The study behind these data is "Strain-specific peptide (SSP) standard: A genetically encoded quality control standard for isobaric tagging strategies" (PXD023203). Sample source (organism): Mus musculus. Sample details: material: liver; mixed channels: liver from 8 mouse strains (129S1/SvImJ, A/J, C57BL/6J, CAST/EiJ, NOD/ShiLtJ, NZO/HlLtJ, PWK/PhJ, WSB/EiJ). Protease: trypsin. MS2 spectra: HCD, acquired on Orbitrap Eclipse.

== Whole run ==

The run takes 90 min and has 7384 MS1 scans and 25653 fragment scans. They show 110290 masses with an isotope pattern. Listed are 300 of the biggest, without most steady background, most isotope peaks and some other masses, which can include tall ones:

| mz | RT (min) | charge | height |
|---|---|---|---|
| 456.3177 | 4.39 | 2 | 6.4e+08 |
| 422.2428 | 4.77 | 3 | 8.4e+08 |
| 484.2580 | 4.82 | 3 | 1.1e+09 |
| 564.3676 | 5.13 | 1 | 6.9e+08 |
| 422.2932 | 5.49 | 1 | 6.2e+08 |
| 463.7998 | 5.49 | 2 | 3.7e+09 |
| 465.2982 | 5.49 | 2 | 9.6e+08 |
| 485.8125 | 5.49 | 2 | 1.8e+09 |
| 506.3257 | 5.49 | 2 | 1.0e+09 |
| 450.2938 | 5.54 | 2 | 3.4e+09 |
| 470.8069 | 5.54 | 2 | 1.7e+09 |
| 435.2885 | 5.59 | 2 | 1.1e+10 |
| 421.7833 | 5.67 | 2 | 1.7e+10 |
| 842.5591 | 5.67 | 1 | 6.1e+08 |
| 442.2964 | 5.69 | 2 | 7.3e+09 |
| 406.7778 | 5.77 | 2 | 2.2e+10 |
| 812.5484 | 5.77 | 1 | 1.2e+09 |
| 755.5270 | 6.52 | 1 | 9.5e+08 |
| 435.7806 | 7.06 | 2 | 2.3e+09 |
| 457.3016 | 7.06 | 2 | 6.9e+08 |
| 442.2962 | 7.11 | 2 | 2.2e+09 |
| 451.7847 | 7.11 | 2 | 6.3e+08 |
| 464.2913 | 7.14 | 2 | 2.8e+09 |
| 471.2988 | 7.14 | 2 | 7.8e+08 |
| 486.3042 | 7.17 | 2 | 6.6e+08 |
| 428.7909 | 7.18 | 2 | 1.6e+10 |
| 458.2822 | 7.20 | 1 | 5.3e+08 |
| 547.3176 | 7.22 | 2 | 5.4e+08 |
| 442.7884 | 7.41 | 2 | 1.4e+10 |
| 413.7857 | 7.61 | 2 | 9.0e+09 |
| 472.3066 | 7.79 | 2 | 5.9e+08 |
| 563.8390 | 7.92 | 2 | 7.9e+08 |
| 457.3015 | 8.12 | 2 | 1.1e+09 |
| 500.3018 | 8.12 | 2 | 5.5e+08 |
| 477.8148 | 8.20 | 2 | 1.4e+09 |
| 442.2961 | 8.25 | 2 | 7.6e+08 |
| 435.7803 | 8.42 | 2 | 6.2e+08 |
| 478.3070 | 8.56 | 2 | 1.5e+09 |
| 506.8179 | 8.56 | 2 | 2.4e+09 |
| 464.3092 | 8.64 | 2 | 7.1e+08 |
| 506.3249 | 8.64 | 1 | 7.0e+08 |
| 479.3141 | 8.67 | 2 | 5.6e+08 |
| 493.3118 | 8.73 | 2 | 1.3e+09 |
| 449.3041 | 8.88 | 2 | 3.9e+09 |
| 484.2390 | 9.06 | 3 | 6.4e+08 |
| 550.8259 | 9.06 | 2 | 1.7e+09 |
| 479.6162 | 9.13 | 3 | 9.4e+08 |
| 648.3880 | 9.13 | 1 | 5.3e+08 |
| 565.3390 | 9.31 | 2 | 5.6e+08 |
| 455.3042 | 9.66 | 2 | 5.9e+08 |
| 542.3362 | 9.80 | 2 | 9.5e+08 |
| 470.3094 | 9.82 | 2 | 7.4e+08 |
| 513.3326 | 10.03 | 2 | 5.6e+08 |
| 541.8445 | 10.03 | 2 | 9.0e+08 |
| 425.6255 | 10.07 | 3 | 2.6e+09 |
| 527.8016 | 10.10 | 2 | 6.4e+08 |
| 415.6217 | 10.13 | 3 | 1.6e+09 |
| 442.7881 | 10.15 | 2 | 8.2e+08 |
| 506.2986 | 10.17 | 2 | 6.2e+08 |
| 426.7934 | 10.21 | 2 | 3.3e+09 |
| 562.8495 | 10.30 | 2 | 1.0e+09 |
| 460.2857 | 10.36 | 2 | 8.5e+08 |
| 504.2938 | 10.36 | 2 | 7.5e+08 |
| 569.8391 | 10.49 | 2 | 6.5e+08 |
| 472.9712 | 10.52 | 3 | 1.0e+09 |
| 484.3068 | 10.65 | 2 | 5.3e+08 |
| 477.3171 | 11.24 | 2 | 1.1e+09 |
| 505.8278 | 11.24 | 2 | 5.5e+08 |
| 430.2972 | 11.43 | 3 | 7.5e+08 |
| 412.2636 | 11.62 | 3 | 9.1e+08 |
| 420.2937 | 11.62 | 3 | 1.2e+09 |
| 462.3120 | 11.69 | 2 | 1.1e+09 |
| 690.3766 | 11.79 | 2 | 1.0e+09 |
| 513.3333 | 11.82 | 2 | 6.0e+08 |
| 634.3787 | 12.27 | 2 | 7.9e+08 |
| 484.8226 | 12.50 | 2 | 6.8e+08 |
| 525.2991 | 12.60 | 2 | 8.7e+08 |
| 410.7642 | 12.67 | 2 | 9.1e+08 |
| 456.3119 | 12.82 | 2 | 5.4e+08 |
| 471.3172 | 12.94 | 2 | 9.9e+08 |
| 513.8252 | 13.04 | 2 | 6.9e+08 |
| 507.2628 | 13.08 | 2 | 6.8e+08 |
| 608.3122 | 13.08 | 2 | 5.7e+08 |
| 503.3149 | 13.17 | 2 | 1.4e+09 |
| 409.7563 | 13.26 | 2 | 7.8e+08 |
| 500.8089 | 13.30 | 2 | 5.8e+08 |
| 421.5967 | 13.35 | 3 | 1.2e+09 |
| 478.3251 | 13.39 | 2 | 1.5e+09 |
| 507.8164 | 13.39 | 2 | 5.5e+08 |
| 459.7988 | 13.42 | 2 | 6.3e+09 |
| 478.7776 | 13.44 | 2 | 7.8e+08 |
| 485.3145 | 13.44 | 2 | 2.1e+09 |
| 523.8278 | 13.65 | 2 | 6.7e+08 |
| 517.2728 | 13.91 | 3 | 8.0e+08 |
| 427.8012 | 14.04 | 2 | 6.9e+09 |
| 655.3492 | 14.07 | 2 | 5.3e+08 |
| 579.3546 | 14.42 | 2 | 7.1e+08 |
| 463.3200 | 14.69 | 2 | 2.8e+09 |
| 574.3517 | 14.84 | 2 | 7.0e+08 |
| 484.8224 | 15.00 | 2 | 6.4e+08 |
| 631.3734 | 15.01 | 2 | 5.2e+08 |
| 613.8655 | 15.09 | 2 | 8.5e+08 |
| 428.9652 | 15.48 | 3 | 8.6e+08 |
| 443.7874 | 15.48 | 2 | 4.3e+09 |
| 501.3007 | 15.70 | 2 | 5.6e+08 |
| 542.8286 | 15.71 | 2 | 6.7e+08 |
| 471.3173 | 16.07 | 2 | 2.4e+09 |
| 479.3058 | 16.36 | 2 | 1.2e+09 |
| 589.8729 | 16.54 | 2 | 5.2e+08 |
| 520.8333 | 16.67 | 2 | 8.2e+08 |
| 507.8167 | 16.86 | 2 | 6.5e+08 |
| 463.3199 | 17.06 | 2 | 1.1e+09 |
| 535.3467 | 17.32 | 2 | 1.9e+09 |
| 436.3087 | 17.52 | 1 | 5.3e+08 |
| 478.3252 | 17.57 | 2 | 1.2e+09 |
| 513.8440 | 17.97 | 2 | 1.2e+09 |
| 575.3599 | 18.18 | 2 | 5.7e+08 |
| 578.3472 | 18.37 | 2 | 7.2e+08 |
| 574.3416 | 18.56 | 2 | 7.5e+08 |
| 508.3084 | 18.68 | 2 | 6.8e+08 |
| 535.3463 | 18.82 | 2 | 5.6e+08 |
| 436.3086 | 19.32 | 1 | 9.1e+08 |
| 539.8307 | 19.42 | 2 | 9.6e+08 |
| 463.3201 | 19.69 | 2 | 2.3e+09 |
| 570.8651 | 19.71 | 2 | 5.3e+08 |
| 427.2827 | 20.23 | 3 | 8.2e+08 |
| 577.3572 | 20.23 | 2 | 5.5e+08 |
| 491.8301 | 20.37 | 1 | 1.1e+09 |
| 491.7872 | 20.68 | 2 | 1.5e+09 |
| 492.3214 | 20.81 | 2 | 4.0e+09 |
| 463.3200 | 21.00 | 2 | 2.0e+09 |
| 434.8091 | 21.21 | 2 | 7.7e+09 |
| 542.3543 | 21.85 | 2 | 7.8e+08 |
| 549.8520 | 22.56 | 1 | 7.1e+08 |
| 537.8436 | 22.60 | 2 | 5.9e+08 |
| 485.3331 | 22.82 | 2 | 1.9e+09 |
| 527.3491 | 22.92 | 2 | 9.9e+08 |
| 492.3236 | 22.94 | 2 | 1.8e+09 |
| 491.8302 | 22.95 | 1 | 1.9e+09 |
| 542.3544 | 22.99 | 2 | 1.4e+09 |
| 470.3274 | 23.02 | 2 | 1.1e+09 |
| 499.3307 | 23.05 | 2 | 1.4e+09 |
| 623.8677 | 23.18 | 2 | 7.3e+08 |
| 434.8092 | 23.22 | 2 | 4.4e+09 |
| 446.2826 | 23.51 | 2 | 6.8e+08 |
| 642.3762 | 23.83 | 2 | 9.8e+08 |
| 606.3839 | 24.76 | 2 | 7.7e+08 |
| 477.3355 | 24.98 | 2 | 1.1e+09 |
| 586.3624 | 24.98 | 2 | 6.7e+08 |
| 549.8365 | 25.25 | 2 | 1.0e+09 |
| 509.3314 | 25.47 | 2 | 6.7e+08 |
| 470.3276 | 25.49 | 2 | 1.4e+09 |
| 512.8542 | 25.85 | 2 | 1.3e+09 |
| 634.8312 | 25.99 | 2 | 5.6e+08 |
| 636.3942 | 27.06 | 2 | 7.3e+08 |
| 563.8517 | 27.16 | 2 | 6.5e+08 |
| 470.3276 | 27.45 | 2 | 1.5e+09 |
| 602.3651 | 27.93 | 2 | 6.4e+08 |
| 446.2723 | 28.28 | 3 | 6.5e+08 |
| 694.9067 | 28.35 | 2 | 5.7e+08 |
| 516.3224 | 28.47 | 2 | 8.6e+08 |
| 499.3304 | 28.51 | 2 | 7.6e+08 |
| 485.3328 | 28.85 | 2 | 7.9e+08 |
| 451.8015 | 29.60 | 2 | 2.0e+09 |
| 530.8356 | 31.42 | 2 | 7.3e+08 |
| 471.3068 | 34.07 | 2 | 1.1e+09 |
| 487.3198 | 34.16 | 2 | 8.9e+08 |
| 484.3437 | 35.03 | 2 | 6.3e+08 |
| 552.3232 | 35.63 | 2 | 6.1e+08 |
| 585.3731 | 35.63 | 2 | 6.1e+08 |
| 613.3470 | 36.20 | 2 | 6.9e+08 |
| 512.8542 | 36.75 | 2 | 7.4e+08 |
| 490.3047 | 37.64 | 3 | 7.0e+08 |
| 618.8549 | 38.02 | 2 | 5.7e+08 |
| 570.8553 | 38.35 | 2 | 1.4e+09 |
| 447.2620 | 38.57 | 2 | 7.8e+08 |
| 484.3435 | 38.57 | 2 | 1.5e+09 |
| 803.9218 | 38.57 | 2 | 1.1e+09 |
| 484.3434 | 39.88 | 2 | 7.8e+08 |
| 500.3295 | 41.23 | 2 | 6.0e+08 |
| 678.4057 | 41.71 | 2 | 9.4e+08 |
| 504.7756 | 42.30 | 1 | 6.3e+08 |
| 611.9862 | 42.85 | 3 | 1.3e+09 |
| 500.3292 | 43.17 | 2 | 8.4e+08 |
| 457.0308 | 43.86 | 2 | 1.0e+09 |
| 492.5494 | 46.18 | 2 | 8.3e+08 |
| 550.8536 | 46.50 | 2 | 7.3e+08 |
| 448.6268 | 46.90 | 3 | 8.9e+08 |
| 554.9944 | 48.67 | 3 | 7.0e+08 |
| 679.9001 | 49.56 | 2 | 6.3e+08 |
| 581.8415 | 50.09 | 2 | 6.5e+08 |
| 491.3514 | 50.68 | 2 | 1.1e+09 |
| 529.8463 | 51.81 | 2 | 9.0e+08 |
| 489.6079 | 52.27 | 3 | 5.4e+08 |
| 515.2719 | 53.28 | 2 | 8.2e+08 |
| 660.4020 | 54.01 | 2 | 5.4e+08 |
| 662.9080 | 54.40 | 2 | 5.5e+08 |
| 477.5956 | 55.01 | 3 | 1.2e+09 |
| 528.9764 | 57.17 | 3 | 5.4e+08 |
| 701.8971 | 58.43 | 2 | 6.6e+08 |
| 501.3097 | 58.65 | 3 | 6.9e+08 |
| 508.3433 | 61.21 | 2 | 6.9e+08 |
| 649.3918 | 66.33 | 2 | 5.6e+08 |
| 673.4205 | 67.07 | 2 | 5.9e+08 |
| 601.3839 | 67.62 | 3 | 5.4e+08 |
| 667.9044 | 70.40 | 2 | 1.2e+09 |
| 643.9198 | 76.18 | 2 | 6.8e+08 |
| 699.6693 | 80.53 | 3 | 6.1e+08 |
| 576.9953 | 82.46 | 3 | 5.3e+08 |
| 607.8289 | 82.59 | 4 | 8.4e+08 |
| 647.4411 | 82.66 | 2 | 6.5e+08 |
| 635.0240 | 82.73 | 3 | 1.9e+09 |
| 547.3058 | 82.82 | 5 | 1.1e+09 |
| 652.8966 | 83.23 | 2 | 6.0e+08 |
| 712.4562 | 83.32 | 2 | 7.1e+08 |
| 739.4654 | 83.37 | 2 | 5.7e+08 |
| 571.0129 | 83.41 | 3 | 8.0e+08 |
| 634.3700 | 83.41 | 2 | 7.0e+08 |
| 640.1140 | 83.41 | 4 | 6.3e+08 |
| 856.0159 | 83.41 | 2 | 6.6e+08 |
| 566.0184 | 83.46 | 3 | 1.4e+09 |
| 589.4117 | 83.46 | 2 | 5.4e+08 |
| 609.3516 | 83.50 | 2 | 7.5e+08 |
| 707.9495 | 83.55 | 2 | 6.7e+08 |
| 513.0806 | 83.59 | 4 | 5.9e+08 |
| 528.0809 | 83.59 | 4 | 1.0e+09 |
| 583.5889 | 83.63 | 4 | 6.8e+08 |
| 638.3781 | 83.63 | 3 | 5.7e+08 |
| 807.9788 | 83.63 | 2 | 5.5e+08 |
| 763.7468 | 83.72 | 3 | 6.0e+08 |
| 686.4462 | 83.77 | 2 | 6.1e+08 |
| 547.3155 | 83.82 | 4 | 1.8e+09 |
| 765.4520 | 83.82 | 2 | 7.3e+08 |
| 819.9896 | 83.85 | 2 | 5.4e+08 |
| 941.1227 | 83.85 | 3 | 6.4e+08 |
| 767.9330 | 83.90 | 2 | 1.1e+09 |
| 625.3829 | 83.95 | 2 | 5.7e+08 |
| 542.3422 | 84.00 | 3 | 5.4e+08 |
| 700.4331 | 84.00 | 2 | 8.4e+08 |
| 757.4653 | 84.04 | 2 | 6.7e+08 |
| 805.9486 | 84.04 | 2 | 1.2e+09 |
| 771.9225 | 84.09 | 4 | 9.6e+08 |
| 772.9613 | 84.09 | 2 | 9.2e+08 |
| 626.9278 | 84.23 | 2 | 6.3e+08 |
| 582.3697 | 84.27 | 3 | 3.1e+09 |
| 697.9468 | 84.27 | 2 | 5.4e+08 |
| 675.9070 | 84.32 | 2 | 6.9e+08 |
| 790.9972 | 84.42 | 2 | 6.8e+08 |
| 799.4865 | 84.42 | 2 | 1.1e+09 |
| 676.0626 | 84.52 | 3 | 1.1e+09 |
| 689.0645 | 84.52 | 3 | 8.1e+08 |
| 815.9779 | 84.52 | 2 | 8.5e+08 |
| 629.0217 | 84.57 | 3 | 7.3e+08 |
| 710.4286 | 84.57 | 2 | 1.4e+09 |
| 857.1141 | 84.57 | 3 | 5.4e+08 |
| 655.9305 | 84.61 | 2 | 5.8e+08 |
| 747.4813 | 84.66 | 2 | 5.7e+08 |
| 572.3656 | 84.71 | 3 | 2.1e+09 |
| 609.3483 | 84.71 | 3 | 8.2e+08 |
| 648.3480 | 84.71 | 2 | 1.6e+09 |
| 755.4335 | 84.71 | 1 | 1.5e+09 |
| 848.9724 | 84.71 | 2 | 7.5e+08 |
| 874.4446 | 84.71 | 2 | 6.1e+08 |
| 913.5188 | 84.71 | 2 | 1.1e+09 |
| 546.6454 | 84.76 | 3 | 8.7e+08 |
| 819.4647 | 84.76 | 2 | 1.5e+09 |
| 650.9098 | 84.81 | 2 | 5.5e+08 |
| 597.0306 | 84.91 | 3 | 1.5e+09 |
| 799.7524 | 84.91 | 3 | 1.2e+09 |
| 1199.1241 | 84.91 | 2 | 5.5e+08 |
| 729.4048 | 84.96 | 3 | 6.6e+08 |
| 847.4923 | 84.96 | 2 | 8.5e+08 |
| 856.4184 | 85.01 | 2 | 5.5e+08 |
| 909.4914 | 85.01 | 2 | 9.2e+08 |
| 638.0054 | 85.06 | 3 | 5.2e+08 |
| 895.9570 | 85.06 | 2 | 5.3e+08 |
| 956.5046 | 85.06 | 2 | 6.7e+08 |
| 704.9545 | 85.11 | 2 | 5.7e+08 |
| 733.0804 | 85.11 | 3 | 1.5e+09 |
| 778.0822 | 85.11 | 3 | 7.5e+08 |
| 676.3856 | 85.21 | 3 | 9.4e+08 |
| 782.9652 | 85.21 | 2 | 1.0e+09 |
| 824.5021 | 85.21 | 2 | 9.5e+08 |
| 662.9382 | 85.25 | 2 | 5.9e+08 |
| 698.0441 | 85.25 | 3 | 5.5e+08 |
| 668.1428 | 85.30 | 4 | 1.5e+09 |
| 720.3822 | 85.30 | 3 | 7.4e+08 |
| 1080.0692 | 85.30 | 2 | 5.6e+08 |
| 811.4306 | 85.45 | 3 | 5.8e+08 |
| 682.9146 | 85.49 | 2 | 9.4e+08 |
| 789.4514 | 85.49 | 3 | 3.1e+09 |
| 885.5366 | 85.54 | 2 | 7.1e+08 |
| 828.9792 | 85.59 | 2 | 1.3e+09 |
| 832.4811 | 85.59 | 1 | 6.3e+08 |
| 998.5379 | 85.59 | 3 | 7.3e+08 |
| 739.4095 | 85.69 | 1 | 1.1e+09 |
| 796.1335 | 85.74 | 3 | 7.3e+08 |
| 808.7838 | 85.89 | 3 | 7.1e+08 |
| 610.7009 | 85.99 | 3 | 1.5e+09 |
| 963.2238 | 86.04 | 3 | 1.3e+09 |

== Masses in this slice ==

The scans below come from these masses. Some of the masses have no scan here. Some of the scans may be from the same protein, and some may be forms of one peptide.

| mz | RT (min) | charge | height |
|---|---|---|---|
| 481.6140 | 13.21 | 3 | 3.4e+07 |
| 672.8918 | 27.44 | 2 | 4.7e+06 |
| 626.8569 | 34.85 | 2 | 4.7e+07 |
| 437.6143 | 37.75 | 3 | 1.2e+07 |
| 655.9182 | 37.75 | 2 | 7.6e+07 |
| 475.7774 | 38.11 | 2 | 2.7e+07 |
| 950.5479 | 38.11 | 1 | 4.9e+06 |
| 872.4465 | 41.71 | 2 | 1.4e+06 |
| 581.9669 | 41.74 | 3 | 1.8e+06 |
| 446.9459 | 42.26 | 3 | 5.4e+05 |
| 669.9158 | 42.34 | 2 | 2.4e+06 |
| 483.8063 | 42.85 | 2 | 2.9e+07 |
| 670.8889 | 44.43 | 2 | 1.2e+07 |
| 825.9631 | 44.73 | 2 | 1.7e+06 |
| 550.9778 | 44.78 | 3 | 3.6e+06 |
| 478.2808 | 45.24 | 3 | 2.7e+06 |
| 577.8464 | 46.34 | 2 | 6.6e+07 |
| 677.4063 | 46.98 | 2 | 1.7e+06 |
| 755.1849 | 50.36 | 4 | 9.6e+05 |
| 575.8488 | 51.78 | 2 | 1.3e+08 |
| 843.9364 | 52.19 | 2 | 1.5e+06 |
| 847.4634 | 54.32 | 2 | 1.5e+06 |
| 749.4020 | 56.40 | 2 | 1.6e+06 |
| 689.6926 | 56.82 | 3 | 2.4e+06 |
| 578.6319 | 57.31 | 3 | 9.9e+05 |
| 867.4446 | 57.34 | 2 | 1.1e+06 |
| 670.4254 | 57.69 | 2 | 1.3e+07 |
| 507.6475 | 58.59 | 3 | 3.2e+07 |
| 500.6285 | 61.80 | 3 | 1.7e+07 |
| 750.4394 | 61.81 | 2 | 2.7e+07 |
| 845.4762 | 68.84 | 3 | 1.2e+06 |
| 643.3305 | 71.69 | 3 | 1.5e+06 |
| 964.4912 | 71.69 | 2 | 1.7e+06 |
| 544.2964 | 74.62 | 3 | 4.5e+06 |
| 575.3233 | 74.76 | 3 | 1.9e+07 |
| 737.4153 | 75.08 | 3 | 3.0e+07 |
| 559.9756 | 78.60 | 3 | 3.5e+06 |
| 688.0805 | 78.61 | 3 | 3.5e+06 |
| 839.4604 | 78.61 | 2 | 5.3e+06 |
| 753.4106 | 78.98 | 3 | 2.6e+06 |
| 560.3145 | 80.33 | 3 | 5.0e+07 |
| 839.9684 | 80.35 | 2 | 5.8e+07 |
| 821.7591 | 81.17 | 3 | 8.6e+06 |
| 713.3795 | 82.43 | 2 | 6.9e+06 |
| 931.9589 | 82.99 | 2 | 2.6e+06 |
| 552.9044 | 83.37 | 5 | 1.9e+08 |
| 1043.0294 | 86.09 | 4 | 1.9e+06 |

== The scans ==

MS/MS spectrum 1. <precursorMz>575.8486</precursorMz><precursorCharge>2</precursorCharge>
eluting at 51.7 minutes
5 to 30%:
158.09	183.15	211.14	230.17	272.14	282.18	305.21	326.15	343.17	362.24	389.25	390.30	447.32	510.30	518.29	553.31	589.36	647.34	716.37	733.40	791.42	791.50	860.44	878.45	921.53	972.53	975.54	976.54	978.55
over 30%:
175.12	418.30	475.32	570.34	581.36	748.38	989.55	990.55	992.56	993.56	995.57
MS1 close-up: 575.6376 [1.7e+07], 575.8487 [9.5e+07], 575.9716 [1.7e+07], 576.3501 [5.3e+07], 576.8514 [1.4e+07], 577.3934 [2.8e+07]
Matched peaks:
y1	175.12
y5	570.34
y6	733.40
b1	418.30
b2	581.36
b4	791.50
y1-NH3	158.09
y2-NH3	272.14
y3-NH3	343.17
y5-NH3	553.31
y6-NH3	716.37
a1	390.30
int PIA	282.18
cleaved tag	305.21
Candidates, best first:
  (tmtpro)-LYPIANR [high, 99%]

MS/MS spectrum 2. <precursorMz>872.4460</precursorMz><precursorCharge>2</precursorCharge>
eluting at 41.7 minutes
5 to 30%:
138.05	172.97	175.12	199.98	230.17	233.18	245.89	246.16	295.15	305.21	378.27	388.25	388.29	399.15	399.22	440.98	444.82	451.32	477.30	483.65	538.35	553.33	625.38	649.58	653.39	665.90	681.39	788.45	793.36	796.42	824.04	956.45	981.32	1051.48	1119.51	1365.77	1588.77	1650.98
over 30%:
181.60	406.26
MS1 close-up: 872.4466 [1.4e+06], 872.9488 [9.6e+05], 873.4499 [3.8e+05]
Matched peaks:
y1	451.32
y2	538.35
y3	625.38
y4	788.45
b1	406.26
b2	553.33
b3	681.39
b4	796.42
b5	956.45
b6	1119.51
a1	378.27
a3	653.39
cleaved tag	305.21
Candidates, best first:
  (tmtpro)-TFQDC(cam)YSSK(tmtpro) [high, 99%]

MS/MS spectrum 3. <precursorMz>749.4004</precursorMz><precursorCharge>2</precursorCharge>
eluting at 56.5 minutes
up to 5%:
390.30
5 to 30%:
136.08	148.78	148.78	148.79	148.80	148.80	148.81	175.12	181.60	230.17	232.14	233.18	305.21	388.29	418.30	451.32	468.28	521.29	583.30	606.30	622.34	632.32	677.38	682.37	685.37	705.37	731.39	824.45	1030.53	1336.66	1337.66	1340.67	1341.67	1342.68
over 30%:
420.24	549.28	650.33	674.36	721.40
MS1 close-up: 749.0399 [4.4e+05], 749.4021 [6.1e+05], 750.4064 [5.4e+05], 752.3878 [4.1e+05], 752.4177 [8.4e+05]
Matched peaks:
y1	175.12
y2	232.14
y6	674.36
y10	1030.53
b1	468.28
b5	824.45
Imm-Y	136.08
cleaved tag	305.21
Candidates, best first:
  (tmtpro)-YGALDLTNNGR [fairly high, 90%]

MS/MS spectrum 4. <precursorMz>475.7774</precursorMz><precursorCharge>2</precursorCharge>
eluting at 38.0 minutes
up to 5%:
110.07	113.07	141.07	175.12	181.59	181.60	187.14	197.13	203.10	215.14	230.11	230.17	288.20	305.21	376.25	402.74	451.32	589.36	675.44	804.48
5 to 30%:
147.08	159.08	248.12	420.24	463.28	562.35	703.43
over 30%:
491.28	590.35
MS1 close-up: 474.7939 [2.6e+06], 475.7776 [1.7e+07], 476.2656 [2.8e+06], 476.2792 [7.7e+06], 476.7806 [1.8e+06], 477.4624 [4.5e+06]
Matched peaks:
y2	147.08
y3	248.12
b1	420.24
b2	491.28
b3	590.35
b4	703.43
b5	804.48
y3-H2O	230.11
a2	463.28
a3	562.35
a4	675.44
int TG-H2O	141.07
int TG	159.08
int IT-CO	187.14
int IT-H2O	197.13
int IT	215.14
cleaved tag	305.21
Candidates, best first:
  (tmtpro)-DAVITGA [fairly high, 95%]

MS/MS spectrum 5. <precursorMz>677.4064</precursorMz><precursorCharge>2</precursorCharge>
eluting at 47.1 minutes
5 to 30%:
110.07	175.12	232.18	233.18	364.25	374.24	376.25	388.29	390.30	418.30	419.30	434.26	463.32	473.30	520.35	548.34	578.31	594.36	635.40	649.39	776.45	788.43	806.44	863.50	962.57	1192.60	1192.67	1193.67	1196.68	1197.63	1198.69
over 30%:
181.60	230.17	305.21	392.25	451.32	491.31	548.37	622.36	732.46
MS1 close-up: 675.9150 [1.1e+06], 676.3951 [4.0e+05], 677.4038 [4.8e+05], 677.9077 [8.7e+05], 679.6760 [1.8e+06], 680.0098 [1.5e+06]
Matched peaks:
y1	451.32
y2	548.37
y3	635.40
y4	732.46
y5	863.50
y6	962.57
b1	392.25
b2	491.31
b3	622.36
b5	806.44
b2-H2O	473.30
b5-H2O	788.43
a1	364.25
a2	463.32
a3	594.36
cleaved tag	305.21
Candidates, best first:
  (tmtpro)-SVMPSPK(tmtpro) [high, 99%]

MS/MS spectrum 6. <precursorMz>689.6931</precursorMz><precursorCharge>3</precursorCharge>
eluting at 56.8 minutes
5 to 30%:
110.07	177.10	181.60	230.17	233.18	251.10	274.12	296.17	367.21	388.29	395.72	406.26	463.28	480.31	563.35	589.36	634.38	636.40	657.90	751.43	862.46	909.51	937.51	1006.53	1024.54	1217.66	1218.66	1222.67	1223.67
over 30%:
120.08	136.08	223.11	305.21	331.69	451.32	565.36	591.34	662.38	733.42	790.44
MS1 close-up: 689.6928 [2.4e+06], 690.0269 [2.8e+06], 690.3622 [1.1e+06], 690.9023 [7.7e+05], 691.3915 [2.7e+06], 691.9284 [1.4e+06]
Matched peaks:
y1	451.32
y2	565.36
y3	636.40
y4	751.43
b1	406.26
b2	463.28
b3	591.34
b4	662.38
b5	733.42
b6	790.44
b7	937.51
b8	1024.54
y4-H2O^2+	367.21
y5-H2O	862.46
b8-H2O	1006.53
a3	563.35
a4	634.38
a7	909.51
int SY-CO	223.11
int SY	251.10
Imm-F	120.08
Imm-Y	136.08
cleaved tag	305.21
Candidates, best first:
  (tmtpro)-TGQAAGFSYT(fo)DANK(tmtpro) [fairly high, 90%]

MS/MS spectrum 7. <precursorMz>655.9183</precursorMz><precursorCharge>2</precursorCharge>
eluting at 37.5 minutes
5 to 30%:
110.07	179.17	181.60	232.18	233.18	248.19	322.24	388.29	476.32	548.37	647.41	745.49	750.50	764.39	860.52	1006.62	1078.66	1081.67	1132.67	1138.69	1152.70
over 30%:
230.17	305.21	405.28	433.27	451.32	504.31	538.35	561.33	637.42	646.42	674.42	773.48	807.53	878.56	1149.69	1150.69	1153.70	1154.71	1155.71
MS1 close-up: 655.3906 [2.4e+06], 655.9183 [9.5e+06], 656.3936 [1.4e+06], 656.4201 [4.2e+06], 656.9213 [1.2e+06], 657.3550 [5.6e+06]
Matched peaks:
y1	451.32
y2	538.35
y3	637.42
y4	750.50
y5	807.53
y6	878.56
b1	433.27
b2	504.31
b3	561.33
b4	674.42
b5	773.48
b6	860.52
a1	405.28
a2	476.32
a4	646.42
a5	745.49
p-NH3^2+	647.41
cleaved tag	305.21
Candidates, best first:
  (tmtpro)-QAGLVSK(tmtpro) [high, 99%]

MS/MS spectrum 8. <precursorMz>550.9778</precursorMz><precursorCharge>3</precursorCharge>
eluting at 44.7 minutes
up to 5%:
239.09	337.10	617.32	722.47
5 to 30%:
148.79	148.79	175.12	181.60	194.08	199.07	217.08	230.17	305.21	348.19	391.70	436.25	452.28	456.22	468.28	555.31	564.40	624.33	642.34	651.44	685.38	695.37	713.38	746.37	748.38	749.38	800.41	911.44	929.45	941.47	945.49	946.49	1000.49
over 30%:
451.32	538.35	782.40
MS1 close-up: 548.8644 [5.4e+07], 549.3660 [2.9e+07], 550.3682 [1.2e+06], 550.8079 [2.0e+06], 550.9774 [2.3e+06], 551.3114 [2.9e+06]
Matched peaks:
y1	451.32
y2	538.35
y3	651.44
y4	722.47
b1	468.28
b2	555.31
b3	642.34
b4	713.38
b5	800.41
b6	929.45
b7	1000.49
b3-H2O	624.33
b4-H2O	695.37
b5-H2O	782.40
b6-H2O	911.44
a4	685.38
int SE-H2O	199.07
int SE	217.08
cleaved tag	305.21
Candidates, best first:
  (tmtpro)-YSSASEAISK(tmtpro) [high, 99%]

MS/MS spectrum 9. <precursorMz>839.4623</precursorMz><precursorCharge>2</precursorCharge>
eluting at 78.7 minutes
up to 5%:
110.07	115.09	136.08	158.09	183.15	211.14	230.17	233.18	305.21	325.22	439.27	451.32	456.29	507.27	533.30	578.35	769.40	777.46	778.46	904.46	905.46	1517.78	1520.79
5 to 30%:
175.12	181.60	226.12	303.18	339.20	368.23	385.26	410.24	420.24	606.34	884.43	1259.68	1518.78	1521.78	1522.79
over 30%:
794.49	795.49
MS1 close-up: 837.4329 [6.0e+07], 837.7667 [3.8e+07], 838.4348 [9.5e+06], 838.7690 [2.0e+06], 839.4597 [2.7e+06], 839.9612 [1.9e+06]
Matched peaks:
y1	175.12
y3	385.26
y4	456.29
y7	794.49
b1	420.24
b2	507.27
b3	606.34
b4	769.40
b5	884.43
y1-NH3	158.09
y3-NH3	368.23
y4-NH3	439.27
y7-NH3	777.46
a3	578.35
int PL-CO	183.15
int PL	211.14
int PQ	226.12
int PQL	339.20
int PQLA	410.24
Imm-Y	136.08
cleaved tag	305.21
Candidates, best first:
  (tmtpro)-DSVYDPQLAPLR [high, 99%]

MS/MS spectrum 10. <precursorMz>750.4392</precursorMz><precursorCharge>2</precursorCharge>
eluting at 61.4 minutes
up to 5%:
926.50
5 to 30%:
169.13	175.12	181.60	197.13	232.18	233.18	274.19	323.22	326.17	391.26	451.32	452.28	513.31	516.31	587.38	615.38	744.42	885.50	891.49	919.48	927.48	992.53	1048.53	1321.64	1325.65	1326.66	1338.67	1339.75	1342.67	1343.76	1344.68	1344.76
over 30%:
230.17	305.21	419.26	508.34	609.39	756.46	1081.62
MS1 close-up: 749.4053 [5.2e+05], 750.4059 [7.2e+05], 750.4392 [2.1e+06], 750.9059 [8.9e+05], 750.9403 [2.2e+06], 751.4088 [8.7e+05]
Matched peaks:
y1	451.32
y2	508.34
y3	609.39
y4	756.46
y5	885.50
y7	1081.62
b1	419.26
b2	516.31
b3	615.38
b4	744.42
b5	891.49
b6	992.53
a1	391.26
a3	587.38
int PV-CO	169.13
int PV	197.13
int PVE	326.17
cleaved tag	305.21
Candidates, best first:
  (tmtpro)-NPVEFTGK(tmtpro) [high, 99%]

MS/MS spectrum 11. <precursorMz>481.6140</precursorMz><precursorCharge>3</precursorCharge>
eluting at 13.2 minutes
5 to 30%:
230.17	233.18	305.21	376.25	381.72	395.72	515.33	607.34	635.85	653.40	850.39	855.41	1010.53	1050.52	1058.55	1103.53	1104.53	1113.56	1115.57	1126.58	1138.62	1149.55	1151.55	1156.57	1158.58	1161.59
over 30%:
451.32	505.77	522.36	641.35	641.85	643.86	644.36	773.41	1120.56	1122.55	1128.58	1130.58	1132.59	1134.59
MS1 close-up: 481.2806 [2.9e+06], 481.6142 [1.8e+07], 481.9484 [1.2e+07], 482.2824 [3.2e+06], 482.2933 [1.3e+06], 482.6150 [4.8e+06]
Matched peaks:
y1	451.32
y2	522.36
y3	653.40
b1	376.25
b4^2+	395.72
b2-NH3	515.33
b4-NH3	773.41
cleaved tag	305.21
Candidates, best first:
  (tmtpro)-AREEMAK(tmtpro) [high, 98%]

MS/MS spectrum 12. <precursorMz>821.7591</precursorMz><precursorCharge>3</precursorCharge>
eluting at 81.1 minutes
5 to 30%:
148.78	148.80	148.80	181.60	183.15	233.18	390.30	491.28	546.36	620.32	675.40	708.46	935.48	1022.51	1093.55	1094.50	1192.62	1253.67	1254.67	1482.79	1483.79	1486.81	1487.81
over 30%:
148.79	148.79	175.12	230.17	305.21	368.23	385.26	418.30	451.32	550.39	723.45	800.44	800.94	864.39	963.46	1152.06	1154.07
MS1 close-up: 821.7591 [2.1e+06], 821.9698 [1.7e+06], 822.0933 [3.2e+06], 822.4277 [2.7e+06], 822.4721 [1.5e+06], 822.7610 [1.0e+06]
Matched peaks:
y1	175.12
y3	385.26
y6	723.45
y13^2+	800.44
b2	491.28
b3	620.32
b5	864.39
b6	963.46
b7	1094.50
y3-NH3	368.23
y10-NH3	1253.67
y12-NH3	1483.79
cleaved tag	305.21
y13^2+ 13C	800.94
y10-NH3 13C	1254.67
Candidates, best first:
  (tmtpro)-GEEEDVMVNNYRPLQPLR [fairly high, 90%]
Apparently also in the isolation window: (tmtpro)-LQEMESAVK(tmtpro) (2+), giving y1 451.32, b2 546.36, y2 550.39, b3 675.40, y4 708.46, b5 935.48, b6 1022.51, b7 1093.55, b8 1192.62

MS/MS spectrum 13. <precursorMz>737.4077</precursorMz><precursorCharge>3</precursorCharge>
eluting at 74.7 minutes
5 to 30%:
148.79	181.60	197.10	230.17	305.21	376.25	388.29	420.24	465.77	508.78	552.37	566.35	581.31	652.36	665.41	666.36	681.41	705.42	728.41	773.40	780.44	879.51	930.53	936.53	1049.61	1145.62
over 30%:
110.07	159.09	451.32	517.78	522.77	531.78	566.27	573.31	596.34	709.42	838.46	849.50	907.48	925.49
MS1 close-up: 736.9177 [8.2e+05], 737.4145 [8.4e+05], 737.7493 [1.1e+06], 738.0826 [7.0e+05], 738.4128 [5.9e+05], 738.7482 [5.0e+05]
Matched peaks:
y1	451.32
y2	566.35
y3	665.41
y4	780.44
y5	879.51
b6	930.53
b6^2+	465.77
b9	1145.62
b9^2+	573.31
b10^2+	666.36
b12^2+	773.40
Imm-W	159.09
cleaved tag	305.21
Candidates, best first:
  (tmtpro)-RSPVADSAGWVDVDK(tmtpro) [high, 99%]
Apparently also in the isolation window: (tmtpro)-AYGIESHVLSPAETK(tmtpro) (3+), giving y2 552.37, b3 596.34, y3 681.41, b4 709.42, b5 838.46, y5 849.50, b6 925.49, y6 936.53, y7 1049.61

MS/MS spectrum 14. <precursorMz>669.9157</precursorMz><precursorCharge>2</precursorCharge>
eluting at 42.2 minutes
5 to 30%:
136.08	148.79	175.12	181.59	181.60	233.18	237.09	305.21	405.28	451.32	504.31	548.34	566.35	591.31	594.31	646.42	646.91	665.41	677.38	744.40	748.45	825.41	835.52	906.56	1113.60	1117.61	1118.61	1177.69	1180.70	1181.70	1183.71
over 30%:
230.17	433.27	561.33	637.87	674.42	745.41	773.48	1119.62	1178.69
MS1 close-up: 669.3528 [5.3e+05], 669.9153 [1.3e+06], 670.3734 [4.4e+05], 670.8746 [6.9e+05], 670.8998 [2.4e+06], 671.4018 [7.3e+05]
Against scan 7, the neutral mass is about 27.99 Da heavier. The peaks in common include scan 7's b1, b2, b3, b4, b5 and y1. Shifted by that mass: that scan's y2 to 566.35, y3 to 665.41, y5 to 835.52, y6 to 906.56.
Matched peaks:
y1	451.32
y2	566.35
y3	665.41
y5	835.52
y6	906.56
b1	433.27
b2	504.31
b3	561.33
b4	674.42
b5	773.48
y2-H2O	548.34
a1	405.28
a4	646.42
cleaved tag	305.21
Candidates, best first:
  (tmtpro)-QAGLVS(fo)K(tmtpro) [fairly high, 90%]

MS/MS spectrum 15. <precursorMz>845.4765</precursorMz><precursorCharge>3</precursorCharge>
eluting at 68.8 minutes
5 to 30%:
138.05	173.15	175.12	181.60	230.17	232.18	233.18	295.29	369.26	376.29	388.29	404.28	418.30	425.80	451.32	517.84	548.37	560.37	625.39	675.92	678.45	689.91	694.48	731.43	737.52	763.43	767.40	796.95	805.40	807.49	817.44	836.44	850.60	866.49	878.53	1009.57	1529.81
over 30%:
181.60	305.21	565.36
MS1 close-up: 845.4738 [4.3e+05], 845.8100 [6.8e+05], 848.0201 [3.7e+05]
Matched peaks:
y1	451.32
y2	565.36
y3	678.45
y4	807.49
y5	878.53
y6	1009.57
b1	737.52
b1^2+	369.26
b2	850.60
b2^2+	425.80
b4^2+	517.84
b6^2+	625.39
b7^2+	689.91
b8^2+	763.43
cleaved tag	305.21
Candidates, best first:
  (tmtpro)-K(tmtpro)LPSQSEM(ox)MAEINK(tmtpro) [high, 99%]

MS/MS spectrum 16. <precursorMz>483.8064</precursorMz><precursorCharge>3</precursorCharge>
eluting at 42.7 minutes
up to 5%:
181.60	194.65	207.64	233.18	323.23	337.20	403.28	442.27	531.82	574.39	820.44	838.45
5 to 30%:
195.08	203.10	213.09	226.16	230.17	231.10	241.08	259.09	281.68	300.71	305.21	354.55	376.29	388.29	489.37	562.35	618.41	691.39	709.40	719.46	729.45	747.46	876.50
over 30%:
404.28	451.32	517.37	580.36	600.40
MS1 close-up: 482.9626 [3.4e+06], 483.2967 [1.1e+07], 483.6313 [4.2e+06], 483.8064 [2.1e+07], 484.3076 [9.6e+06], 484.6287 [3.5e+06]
Matched peaks: -
Candidates, best first: unidentified

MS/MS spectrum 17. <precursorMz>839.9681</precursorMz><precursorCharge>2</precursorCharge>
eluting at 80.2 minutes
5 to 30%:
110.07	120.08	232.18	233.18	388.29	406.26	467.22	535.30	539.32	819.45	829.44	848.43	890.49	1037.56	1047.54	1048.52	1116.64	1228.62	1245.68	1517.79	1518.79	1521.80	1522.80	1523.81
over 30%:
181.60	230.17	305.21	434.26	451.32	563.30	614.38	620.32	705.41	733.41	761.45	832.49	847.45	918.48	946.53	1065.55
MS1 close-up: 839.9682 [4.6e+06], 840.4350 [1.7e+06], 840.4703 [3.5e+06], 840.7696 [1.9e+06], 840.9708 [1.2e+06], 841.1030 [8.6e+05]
Matched peaks:
y1	451.32
y2	614.38
y3	761.45
y4	832.49
y5	946.53
y7	1116.64
y8	1245.68
b1	434.26
b2	563.30
b3	620.32
b4	733.41
b5	847.45
b6	918.48
b7	1065.55
b8	1228.62
b5-H2O	829.44
b7-H2O	1047.54
b7-NH3	1048.52
a1	406.26
a2	535.30
a4	705.41
a5	819.45
a6	890.49
a7	1037.56
Imm-F	120.08
cleaved tag	305.21
Candidates, best first:
  (tmtpro)-EEGLNAFYK(tmtpro) [high, 99%]

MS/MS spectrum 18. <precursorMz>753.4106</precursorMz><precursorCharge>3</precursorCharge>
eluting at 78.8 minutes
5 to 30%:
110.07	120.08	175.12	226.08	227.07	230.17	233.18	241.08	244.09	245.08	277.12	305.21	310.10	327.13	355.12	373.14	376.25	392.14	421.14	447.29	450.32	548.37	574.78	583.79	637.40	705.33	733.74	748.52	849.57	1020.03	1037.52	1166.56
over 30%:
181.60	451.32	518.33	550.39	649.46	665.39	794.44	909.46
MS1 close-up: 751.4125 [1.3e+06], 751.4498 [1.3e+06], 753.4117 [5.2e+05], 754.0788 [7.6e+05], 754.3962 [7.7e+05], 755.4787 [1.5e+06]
Matched peaks:
y1	451.32
y2	550.39
y3	649.46
y4	748.52
y5	849.57
b1	376.25
b2	447.29
b3	518.33
b4	665.39
b5	794.44
b6	909.46
b7	1037.52
b8	1166.56
a4	637.40
int ED-H2O	227.07
int DQ	244.09
int ED	245.08
int FE	277.12
int EDQ-H2O	355.12
int EDQ	373.14
int FED	392.14
Imm-F	120.08
cleaved tag	305.21
Candidates, best first:
  (tmtpro)-AAAFEDQENETVVVK(tmtpro) [high, 99%]

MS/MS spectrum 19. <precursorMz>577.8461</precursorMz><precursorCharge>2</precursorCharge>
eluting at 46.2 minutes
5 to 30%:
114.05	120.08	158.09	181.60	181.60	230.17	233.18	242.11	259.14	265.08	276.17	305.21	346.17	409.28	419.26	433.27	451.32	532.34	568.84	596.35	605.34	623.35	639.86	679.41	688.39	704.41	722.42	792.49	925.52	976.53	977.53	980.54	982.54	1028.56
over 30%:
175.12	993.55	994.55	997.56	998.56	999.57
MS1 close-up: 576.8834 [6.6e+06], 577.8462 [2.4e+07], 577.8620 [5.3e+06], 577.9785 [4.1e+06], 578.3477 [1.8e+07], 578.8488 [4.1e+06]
Matched peaks:
y1	175.12
y2	276.17
y5	623.35
y6	722.42
b1	433.27
b2	532.34
b3	679.41
b4	792.49
y1-NH3	158.09
y2-NH3	259.14
y3-NH3	346.17
y5-H2O	605.34
y6-H2O	704.41
p-H2O^2+	568.84
Imm-F	120.08
cleaved tag	305.21
Candidates, best first:
  (tmtpro)-QVFLSTR [high, 99%]

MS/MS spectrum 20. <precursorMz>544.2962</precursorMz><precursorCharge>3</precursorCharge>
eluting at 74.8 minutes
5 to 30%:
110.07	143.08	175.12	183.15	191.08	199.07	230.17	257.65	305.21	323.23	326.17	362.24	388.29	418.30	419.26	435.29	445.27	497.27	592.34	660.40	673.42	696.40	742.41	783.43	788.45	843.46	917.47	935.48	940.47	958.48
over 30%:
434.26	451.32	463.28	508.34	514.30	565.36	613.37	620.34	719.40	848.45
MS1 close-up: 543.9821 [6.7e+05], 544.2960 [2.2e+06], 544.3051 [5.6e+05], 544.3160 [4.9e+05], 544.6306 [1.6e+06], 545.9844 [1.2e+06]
Matched peaks:
y1	451.32
y2	508.34
y3	565.36
y4	696.40
y5	783.43
b1	434.26
b2	620.34
b3	719.40
b4	848.45
b5	935.48
y7-H2O^2+	497.27
b5-H2O	917.47
a2	592.34
cleaved tag	305.21
Candidates, best first:
  (tmtpro)-EWVESMGGK(tmtpro) [high, 99%]
Apparently also in the isolation window: (tmtpro)-GTPLDTEVPLER (3+), giving y1 175.12, b2 463.28, y4 514.30, y5 613.37, b4 673.42, y6 742.41, b5 788.45, y7 843.46, y8 958.48

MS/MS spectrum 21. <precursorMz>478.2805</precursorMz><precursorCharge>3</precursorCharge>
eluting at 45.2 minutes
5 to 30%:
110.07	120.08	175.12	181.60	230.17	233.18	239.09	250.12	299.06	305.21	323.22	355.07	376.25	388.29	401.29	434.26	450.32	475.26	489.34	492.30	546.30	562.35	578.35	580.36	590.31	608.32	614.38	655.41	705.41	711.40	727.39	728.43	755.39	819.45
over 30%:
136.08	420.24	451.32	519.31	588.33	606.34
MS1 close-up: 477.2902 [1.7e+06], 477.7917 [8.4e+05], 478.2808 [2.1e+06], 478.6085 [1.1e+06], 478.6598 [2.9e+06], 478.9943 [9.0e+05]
Matched peaks:
y1	451.32
y2	614.38
y3	728.43
b1	420.24
b2	519.31
b3	606.34
b4	705.41
b5	819.45
y3-NH3	711.40
b3-H2O	588.33
a3	578.35
Imm-Y	136.08
cleaved tag	305.21
Candidates, best first:
  (tmtpro)-DVSVNYK(tmtpro) [high, 99%]

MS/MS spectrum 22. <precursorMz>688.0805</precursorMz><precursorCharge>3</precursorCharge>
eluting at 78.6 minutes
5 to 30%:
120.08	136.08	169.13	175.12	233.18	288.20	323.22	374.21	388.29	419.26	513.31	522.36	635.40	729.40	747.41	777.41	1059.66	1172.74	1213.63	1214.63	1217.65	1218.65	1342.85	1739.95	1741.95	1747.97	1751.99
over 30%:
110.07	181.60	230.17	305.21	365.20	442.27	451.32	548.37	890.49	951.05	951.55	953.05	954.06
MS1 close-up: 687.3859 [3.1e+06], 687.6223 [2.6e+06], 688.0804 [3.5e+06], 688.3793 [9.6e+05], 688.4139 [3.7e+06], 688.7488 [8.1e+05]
Matched peaks:
y1	451.32
y2	548.37
y6	1059.66
y7	1172.74
y9	1342.85
b1	419.26
b5	777.41
b6	890.49
cleaved tag	305.21
Candidates, best first:
  (tmtpro)-NSS(fo)VGLIQLNRPK(tmtpro) [low, 45%]
  (tmtpro)-NS(fo)SVGLIQLNRPK(tmtpro) [low, 45%]
Positional isomers that this scan does not fully resolve.

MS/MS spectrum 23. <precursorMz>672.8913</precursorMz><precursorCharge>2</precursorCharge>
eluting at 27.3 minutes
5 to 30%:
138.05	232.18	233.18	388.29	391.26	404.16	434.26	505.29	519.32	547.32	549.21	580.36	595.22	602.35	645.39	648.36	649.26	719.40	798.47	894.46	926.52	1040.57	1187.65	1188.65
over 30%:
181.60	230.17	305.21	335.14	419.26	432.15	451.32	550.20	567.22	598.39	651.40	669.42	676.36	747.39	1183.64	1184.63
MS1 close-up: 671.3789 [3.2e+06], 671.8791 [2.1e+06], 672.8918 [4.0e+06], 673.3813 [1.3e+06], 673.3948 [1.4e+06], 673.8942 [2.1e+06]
Matched peaks: -
Candidates, best first: unknown

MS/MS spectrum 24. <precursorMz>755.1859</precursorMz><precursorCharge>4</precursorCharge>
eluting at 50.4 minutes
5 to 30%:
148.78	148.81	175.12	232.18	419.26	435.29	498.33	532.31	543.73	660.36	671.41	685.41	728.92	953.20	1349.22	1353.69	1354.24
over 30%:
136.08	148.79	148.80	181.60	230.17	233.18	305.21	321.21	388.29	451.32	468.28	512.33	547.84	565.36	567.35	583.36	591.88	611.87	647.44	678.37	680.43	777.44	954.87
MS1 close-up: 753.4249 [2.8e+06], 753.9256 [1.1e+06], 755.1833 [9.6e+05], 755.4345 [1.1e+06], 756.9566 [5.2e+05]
Matched peaks:
y1	451.32
y2	565.36
y5^2+	591.88
b4^2+	512.33
b5^2+	547.84
b6^2+	583.36
b7^2+	611.87
b8^2+	685.41
b9^2+	728.92
Imm-Y	136.08
cleaved tag	305.21
Candidates, best first:
  (tmtpro)-K(tmtpro)TGQAAGFSYTDANK(tmtpro)NK(tmtpro) [high, 99%]

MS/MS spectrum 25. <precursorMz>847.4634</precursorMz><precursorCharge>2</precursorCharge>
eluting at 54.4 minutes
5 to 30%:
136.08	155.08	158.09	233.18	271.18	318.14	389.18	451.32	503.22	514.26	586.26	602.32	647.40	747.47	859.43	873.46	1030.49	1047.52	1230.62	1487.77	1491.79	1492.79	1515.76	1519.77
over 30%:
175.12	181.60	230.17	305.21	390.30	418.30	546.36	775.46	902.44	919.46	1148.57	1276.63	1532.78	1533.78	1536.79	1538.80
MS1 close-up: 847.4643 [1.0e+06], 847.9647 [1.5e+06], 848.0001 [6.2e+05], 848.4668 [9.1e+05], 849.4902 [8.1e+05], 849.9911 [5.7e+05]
Matched peaks:
y1	175.12
y5	602.32
y8	919.46
y9	1047.52
y10	1148.57
y11	1276.63
b1	418.30
b2	546.36
b3	647.40
b4	775.46
y1-NH3	158.09
y2-NH3	271.18
y4-NH3	514.26
y8-NH3	902.44
y9-NH3	1030.49
a1	390.30
a4	747.47
int PG	155.08
int PGY	318.14
int PGYA	389.18
int PGYAN	503.22
Imm-Y	136.08
cleaved tag	305.21
Candidates, best first:
  (tmtpro)-IQTQPGYANT(fo)LR [fairly high, 85%]

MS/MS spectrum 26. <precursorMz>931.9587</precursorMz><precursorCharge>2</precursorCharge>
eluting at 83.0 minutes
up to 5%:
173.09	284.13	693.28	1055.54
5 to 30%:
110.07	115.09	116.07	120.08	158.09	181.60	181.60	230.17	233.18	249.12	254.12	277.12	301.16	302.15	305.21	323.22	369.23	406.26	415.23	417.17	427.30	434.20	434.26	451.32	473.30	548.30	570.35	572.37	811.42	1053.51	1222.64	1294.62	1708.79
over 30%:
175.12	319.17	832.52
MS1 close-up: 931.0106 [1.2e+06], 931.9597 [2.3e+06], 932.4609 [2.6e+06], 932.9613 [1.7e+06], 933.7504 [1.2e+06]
Matched peaks:
y1	175.12
y3	319.17
y4	434.20
b1	434.26
b4	811.42
y1-NH3	158.09
y3-H2O	301.16
y3-NH3	302.15
y4-NH3	417.17
y6-NH3	693.28
a1	406.26
int TA	173.09
int FT	249.12
int FE	277.12
Imm-F	120.08
cleaved tag	305.21
Candidates, best first:
  (tmtpro)-EFTETAAVFEDGSR [fairly high, 90%]

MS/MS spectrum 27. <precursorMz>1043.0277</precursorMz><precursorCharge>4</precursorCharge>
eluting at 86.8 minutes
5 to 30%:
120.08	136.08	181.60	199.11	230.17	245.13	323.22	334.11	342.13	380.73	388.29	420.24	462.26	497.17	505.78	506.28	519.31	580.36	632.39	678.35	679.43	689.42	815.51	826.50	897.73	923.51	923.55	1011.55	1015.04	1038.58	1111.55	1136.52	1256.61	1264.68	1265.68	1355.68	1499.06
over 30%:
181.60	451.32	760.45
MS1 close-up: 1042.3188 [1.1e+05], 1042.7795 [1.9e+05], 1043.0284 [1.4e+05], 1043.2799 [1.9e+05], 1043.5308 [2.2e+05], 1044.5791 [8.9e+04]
Matched peaks:
y1	451.32
y2	580.36
y3	679.43
y4	826.50
y5	923.55
y6	1038.58
y8	1264.68
b1	420.24
b2	519.31
b3	632.39
b4	689.42
b5	760.45
b6	923.51
b9	1256.61
b10	1355.68
int PF	245.13
int SMD	334.11
int PED	342.13
int YSMD	497.17
Imm-F	120.08
Imm-Y	136.08
y8 13C	1265.68
Candidates, best first:
  (tmtpro)-DVLGAYSMDVITSTSFGVNVDSLNNPEDPFVEK(tmtpro) selected as M+1 [medium, 75%]
  (tmtpro)-DVLGAYSMDVITSTSFGVN(deam)VDSLNNPEDPFVEK(tmtpro) [very low, 5%]
  (tmtpro)-DVLGAYSMDVITSTSFGVNVDSLN(deam)NPEDPFVEK(tmtpro) [very low, 5%]
  (tmtpro)-DVLGAYSMDVITSTSFGVNVDSLNN(deam)PEDPFVEK(tmtpro) [very low, 5%]
A deamidated peptide is hard to tell from a heavier isotope of the unmodified one.

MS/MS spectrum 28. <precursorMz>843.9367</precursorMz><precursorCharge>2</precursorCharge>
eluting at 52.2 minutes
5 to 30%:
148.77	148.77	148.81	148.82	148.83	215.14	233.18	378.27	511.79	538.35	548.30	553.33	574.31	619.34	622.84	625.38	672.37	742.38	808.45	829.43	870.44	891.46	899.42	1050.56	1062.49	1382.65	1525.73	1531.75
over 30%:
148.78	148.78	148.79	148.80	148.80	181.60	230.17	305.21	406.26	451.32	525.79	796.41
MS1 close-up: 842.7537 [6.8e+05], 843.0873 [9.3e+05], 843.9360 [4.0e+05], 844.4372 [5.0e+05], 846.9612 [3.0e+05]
Compared with scan 2, this peptide measures about 57.02 Da lighter. Shared peaks include scan 2's b1, b2, b4, y1, y2 and y3. Moved by the same mass: that scan's b5 to 899.42, b6 to 1062.49.
Matched peaks:
y1	451.32
y2	538.35
y3	625.38
y5	891.46
b1	406.26
b2	553.33
b4	796.41
b5	899.42
b6	1062.49
a1	378.27
cleaved tag	305.21
Candidates, best first:
  (tmtpro)-TFQDCYSSK(tmtpro) [high, 99%]

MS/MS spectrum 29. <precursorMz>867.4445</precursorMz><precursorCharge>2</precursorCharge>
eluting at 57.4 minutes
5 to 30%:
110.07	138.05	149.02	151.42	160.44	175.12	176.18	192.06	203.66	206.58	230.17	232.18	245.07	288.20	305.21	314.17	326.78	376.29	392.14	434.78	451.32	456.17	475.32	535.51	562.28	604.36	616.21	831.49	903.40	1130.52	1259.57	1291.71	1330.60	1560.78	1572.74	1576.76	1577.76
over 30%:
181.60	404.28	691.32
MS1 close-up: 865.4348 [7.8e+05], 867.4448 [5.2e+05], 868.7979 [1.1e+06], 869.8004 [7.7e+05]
Matched peaks:
y1	175.12
y2	288.20
y4	562.28
y5	691.32
y7	903.40
y9	1130.52
y10	1259.57
y11	1330.60
b1	404.28
b2	475.32
b3	604.36
b5	831.49
a1	376.29
int AEL	314.17
int NPDE	456.17
int PDENC(cam)	616.21
cleaved tag	305.21
Candidates, best first:
  (tmtpro)-VAELNPDENC(cam)IR [high, 99%]

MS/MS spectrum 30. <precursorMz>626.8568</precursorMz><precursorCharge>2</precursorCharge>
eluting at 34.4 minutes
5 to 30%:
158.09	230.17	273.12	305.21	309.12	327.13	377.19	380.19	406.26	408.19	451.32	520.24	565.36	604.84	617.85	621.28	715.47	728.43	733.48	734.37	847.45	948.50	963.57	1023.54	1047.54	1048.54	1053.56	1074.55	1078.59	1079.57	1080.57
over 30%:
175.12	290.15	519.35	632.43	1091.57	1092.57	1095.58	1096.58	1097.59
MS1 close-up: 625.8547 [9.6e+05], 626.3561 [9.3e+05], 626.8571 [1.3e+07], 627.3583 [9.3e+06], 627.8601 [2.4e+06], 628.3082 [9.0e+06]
Matched peaks:
y1	175.12
y2	290.15
y4	520.24
y5	621.28
y6	734.37
y7	847.45
b1	406.26
b2	519.35
b3	632.43
b4	733.48
b6	963.57
b7	1078.59
y1-NH3	158.09
y2-NH3	273.12
b4-H2O	715.47
p-H2O^2+	617.85
cleaved tag	305.21
Candidates, best first:
  (tmtpro)-TILTTEDR [high, 99%]

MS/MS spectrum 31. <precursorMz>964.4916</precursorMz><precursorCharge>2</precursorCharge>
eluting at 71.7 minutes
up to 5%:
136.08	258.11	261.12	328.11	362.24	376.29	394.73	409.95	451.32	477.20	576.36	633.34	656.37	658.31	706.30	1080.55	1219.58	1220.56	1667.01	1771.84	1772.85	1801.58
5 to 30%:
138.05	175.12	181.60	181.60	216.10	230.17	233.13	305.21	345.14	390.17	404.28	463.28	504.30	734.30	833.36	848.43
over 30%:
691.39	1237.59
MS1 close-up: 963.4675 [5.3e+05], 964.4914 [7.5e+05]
Matched peaks:
y1	175.12
y4	504.30
y5	633.34
y7	848.43
y10	1237.59
b1	362.24
b2	463.28
b3	576.36
b4	691.39
b7	1080.55
y10-H2O	1219.58
y10-NH3	1220.56
int SQ	216.10
int PY-CO	233.13
int QE	258.11
int PY	261.12
int ESQ	345.14
int PYE	390.17
int PYES	477.20
int PYESQE	734.30
Imm-Y	136.08
cleaved tag	305.21
Candidates, best first:
  (tmtpro)-GTLDPYESQEVMVR [high, 99%]

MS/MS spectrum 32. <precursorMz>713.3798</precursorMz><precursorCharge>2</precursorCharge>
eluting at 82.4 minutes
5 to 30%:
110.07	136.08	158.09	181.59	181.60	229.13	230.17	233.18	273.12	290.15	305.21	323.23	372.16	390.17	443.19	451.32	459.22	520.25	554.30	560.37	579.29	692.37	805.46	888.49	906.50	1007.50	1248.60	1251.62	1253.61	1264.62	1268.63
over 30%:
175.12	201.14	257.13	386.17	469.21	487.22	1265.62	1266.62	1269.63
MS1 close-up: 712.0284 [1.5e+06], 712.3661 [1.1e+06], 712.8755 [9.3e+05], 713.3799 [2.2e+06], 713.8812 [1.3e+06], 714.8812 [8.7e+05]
Matched peaks:
y1	175.12
y2	290.15
y4	520.25
y8	1007.50
b2	579.29
b3	692.37
b4	805.46
b5	906.50
y1-NH3	158.09
y2-NH3	273.12
b5-H2O	888.49
cleaved tag	305.21
Candidates, best first:
  (tmtpro)-NC(cam)LLTVMDR [high, 99%]

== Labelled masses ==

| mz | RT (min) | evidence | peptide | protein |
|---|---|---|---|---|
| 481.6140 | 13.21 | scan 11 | (tmtpro)-AREEMAK(tmtpro) | Fmo5 |
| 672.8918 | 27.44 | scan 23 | unknown | - |
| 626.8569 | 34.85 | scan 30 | (tmtpro)-TILTTEDR | Fmo5 |
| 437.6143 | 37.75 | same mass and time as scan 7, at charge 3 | (tmtpro)-QAGLVSK(tmtpro) | Echs1 |
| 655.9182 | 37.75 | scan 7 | (tmtpro)-QAGLVSK(tmtpro) | Echs1 |
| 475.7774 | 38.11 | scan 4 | (tmtpro)-DAVITGA | Cyp3a11 (or a close relative) |
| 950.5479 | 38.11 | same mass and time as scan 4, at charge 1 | (tmtpro)-DAVITGA | Cyp3a11 (or a close relative) |
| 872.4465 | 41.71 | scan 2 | (tmtpro)-TFQDC(cam)YSSK(tmtpro) | Echs1 |
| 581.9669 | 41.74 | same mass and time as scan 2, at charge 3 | (tmtpro)-TFQDC(cam)YSSK(tmtpro) | Echs1 |
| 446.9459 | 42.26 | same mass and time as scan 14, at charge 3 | (tmtpro)-QAGLVS(fo)K(tmtpro) | Echs1 |
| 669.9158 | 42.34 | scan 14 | (tmtpro)-QAGLVS(fo)K(tmtpro) | Echs1 |
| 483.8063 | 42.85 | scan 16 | unknown | - |
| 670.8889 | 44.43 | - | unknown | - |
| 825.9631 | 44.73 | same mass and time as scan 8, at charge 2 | (tmtpro)-YSSASEAISK(tmtpro) | Ca1 |
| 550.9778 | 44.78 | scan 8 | (tmtpro)-YSSASEAISK(tmtpro) | Ca1 |
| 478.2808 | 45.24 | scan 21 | (tmtpro)-DVSVNYK(tmtpro) | Sqor |
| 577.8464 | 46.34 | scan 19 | (tmtpro)-QVFLSTR | Fmo5 (or a close relative) |
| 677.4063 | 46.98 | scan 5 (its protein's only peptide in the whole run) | (tmtpro)-SVMPSPK(tmtpro) | Tubb2a (or a close relative) (rests on one peptide) |
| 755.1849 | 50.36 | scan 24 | (tmtpro)-K(tmtpro)TGQAAGFSYTDANK(tmtpro)NK(tmtpro) | Cycs |
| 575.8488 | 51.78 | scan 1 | (tmtpro)-LYPIANR | Cyp3a11 |
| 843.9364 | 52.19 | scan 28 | (tmtpro)-TFQDCYSSK(tmtpro) | Echs1 |
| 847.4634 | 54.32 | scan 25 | (tmtpro)-IQTQPGYANT(fo)LR | Slc25a3 |
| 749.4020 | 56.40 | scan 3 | (tmtpro)-YGALDLTNNGR | Apob |
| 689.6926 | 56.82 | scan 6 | (tmtpro)-TGQAAGFSYT(fo)DANK(tmtpro) | Cycs |
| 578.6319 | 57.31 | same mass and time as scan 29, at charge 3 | (tmtpro)-VAELNPDENC(cam)IR | Sqor |
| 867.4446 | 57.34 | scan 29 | (tmtpro)-VAELNPDENC(cam)IR | Sqor |
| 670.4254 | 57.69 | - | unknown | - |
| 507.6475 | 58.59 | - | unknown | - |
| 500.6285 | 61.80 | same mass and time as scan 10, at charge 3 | (tmtpro)-NPVEFTGK(tmtpro) | Fmo5 |
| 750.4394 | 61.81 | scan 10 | (tmtpro)-NPVEFTGK(tmtpro) | Fmo5 |
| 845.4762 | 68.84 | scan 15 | (tmtpro)-K(tmtpro)LPSQSEM(ox)MAEINK(tmtpro) | Fmo5 |
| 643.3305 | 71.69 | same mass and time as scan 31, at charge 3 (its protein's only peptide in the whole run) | (tmtpro)-GTLDPYESQEVMVR | Pafah2 (rests on one peptide) |
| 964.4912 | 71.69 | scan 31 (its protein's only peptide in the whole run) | (tmtpro)-GTLDPYESQEVMVR | Pafah2 (rests on one peptide) |
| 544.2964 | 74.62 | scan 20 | (tmtpro)-EWVESMGGK(tmtpro) | St13 |
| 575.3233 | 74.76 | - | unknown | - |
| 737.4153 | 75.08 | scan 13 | (tmtpro)-RSPVADSAGWVDVDK(tmtpro) | Sqor |
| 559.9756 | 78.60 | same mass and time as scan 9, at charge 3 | (tmtpro)-DSVYDPQLAPLR | Ca5a |
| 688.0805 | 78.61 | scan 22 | (tmtpro)-NSS(fo)VGLIQLNRPK(tmtpro) (site uncertain) | Echs1 |
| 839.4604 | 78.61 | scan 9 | (tmtpro)-DSVYDPQLAPLR | Ca5a |
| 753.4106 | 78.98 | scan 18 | (tmtpro)-AAAFEDQENETVVVK(tmtpro) | Tln1 |
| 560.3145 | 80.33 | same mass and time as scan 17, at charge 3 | (tmtpro)-EEGLNAFYK(tmtpro) | Slc25a3 |
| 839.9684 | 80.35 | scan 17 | (tmtpro)-EEGLNAFYK(tmtpro) | Slc25a3 |
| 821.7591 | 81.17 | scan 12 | (tmtpro)-GEEEDVMVNNYRPLQPLR | Ca5a |
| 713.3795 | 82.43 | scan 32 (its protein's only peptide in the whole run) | (tmtpro)-NC(cam)LLTVMDR | Thrsp (rests on one peptide) |
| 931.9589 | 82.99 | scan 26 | (tmtpro)-EFTETAAVFEDGSR | Fmo5 |
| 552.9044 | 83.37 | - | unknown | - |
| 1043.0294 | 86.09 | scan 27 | (tmtpro)-DVLGAYSMDVITSTSFGVNVDSLNNPEDPFVEK(tmtpro) selected as M+1 (uncertain) | Cyp3a11 |

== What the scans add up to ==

- Scans 1, 4 and 27: 3 peptides of Cytochrome P450 3A11 (Cyp3a11, Q64459). These scans cover residues 174-206, 367-373 and 498-504 of its 504 residues. 1 of the peptides could also come from a close relative.
- Scans 2, 7, 14, 22 and 28: 3 peptides of Enoyl-CoA hydratase, mitochondrial (Echs1, Q8BH95). These scans cover residues 44-56, 107-115 and 205-211 of its 290 residues.
- Scans 6 and 24: 2 peptides of Cytochrome c, somatic (Cycs, P62897). These scans cover residues 40-56 of its 105 residues.
- Scans 9 and 12: 2 peptides of Carbonic anhydrase 5A, mitochondrial (Ca5a, P23589). These scans cover residues 67-78 and 265-282 of its 299 residues.
- Scans 10, 11, 15, 19, 26 and 30: 6 peptides of Flavin-containing monooxygenase 5 (Fmo5, P97872). These scans cover residues 179-186, 210-216, 306-319, 398-418 and 487-494 of its 533 residues. 1 of the peptides could also come from a close relative.
- Scans 13, 21 and 29: 3 peptides of Sulfide:quinone oxidoreductase, mitochondrial (Sqor, Q9R112). These scans cover residues 118-129, 254-260 and 306-320 of its 450 residues.
- Scans 17 and 25: 2 peptides of Solute carrier family 25 member 3 (Slc25a3, Q8VEM8). These scans cover residues 185-196 and 205-213 of its 357 residues.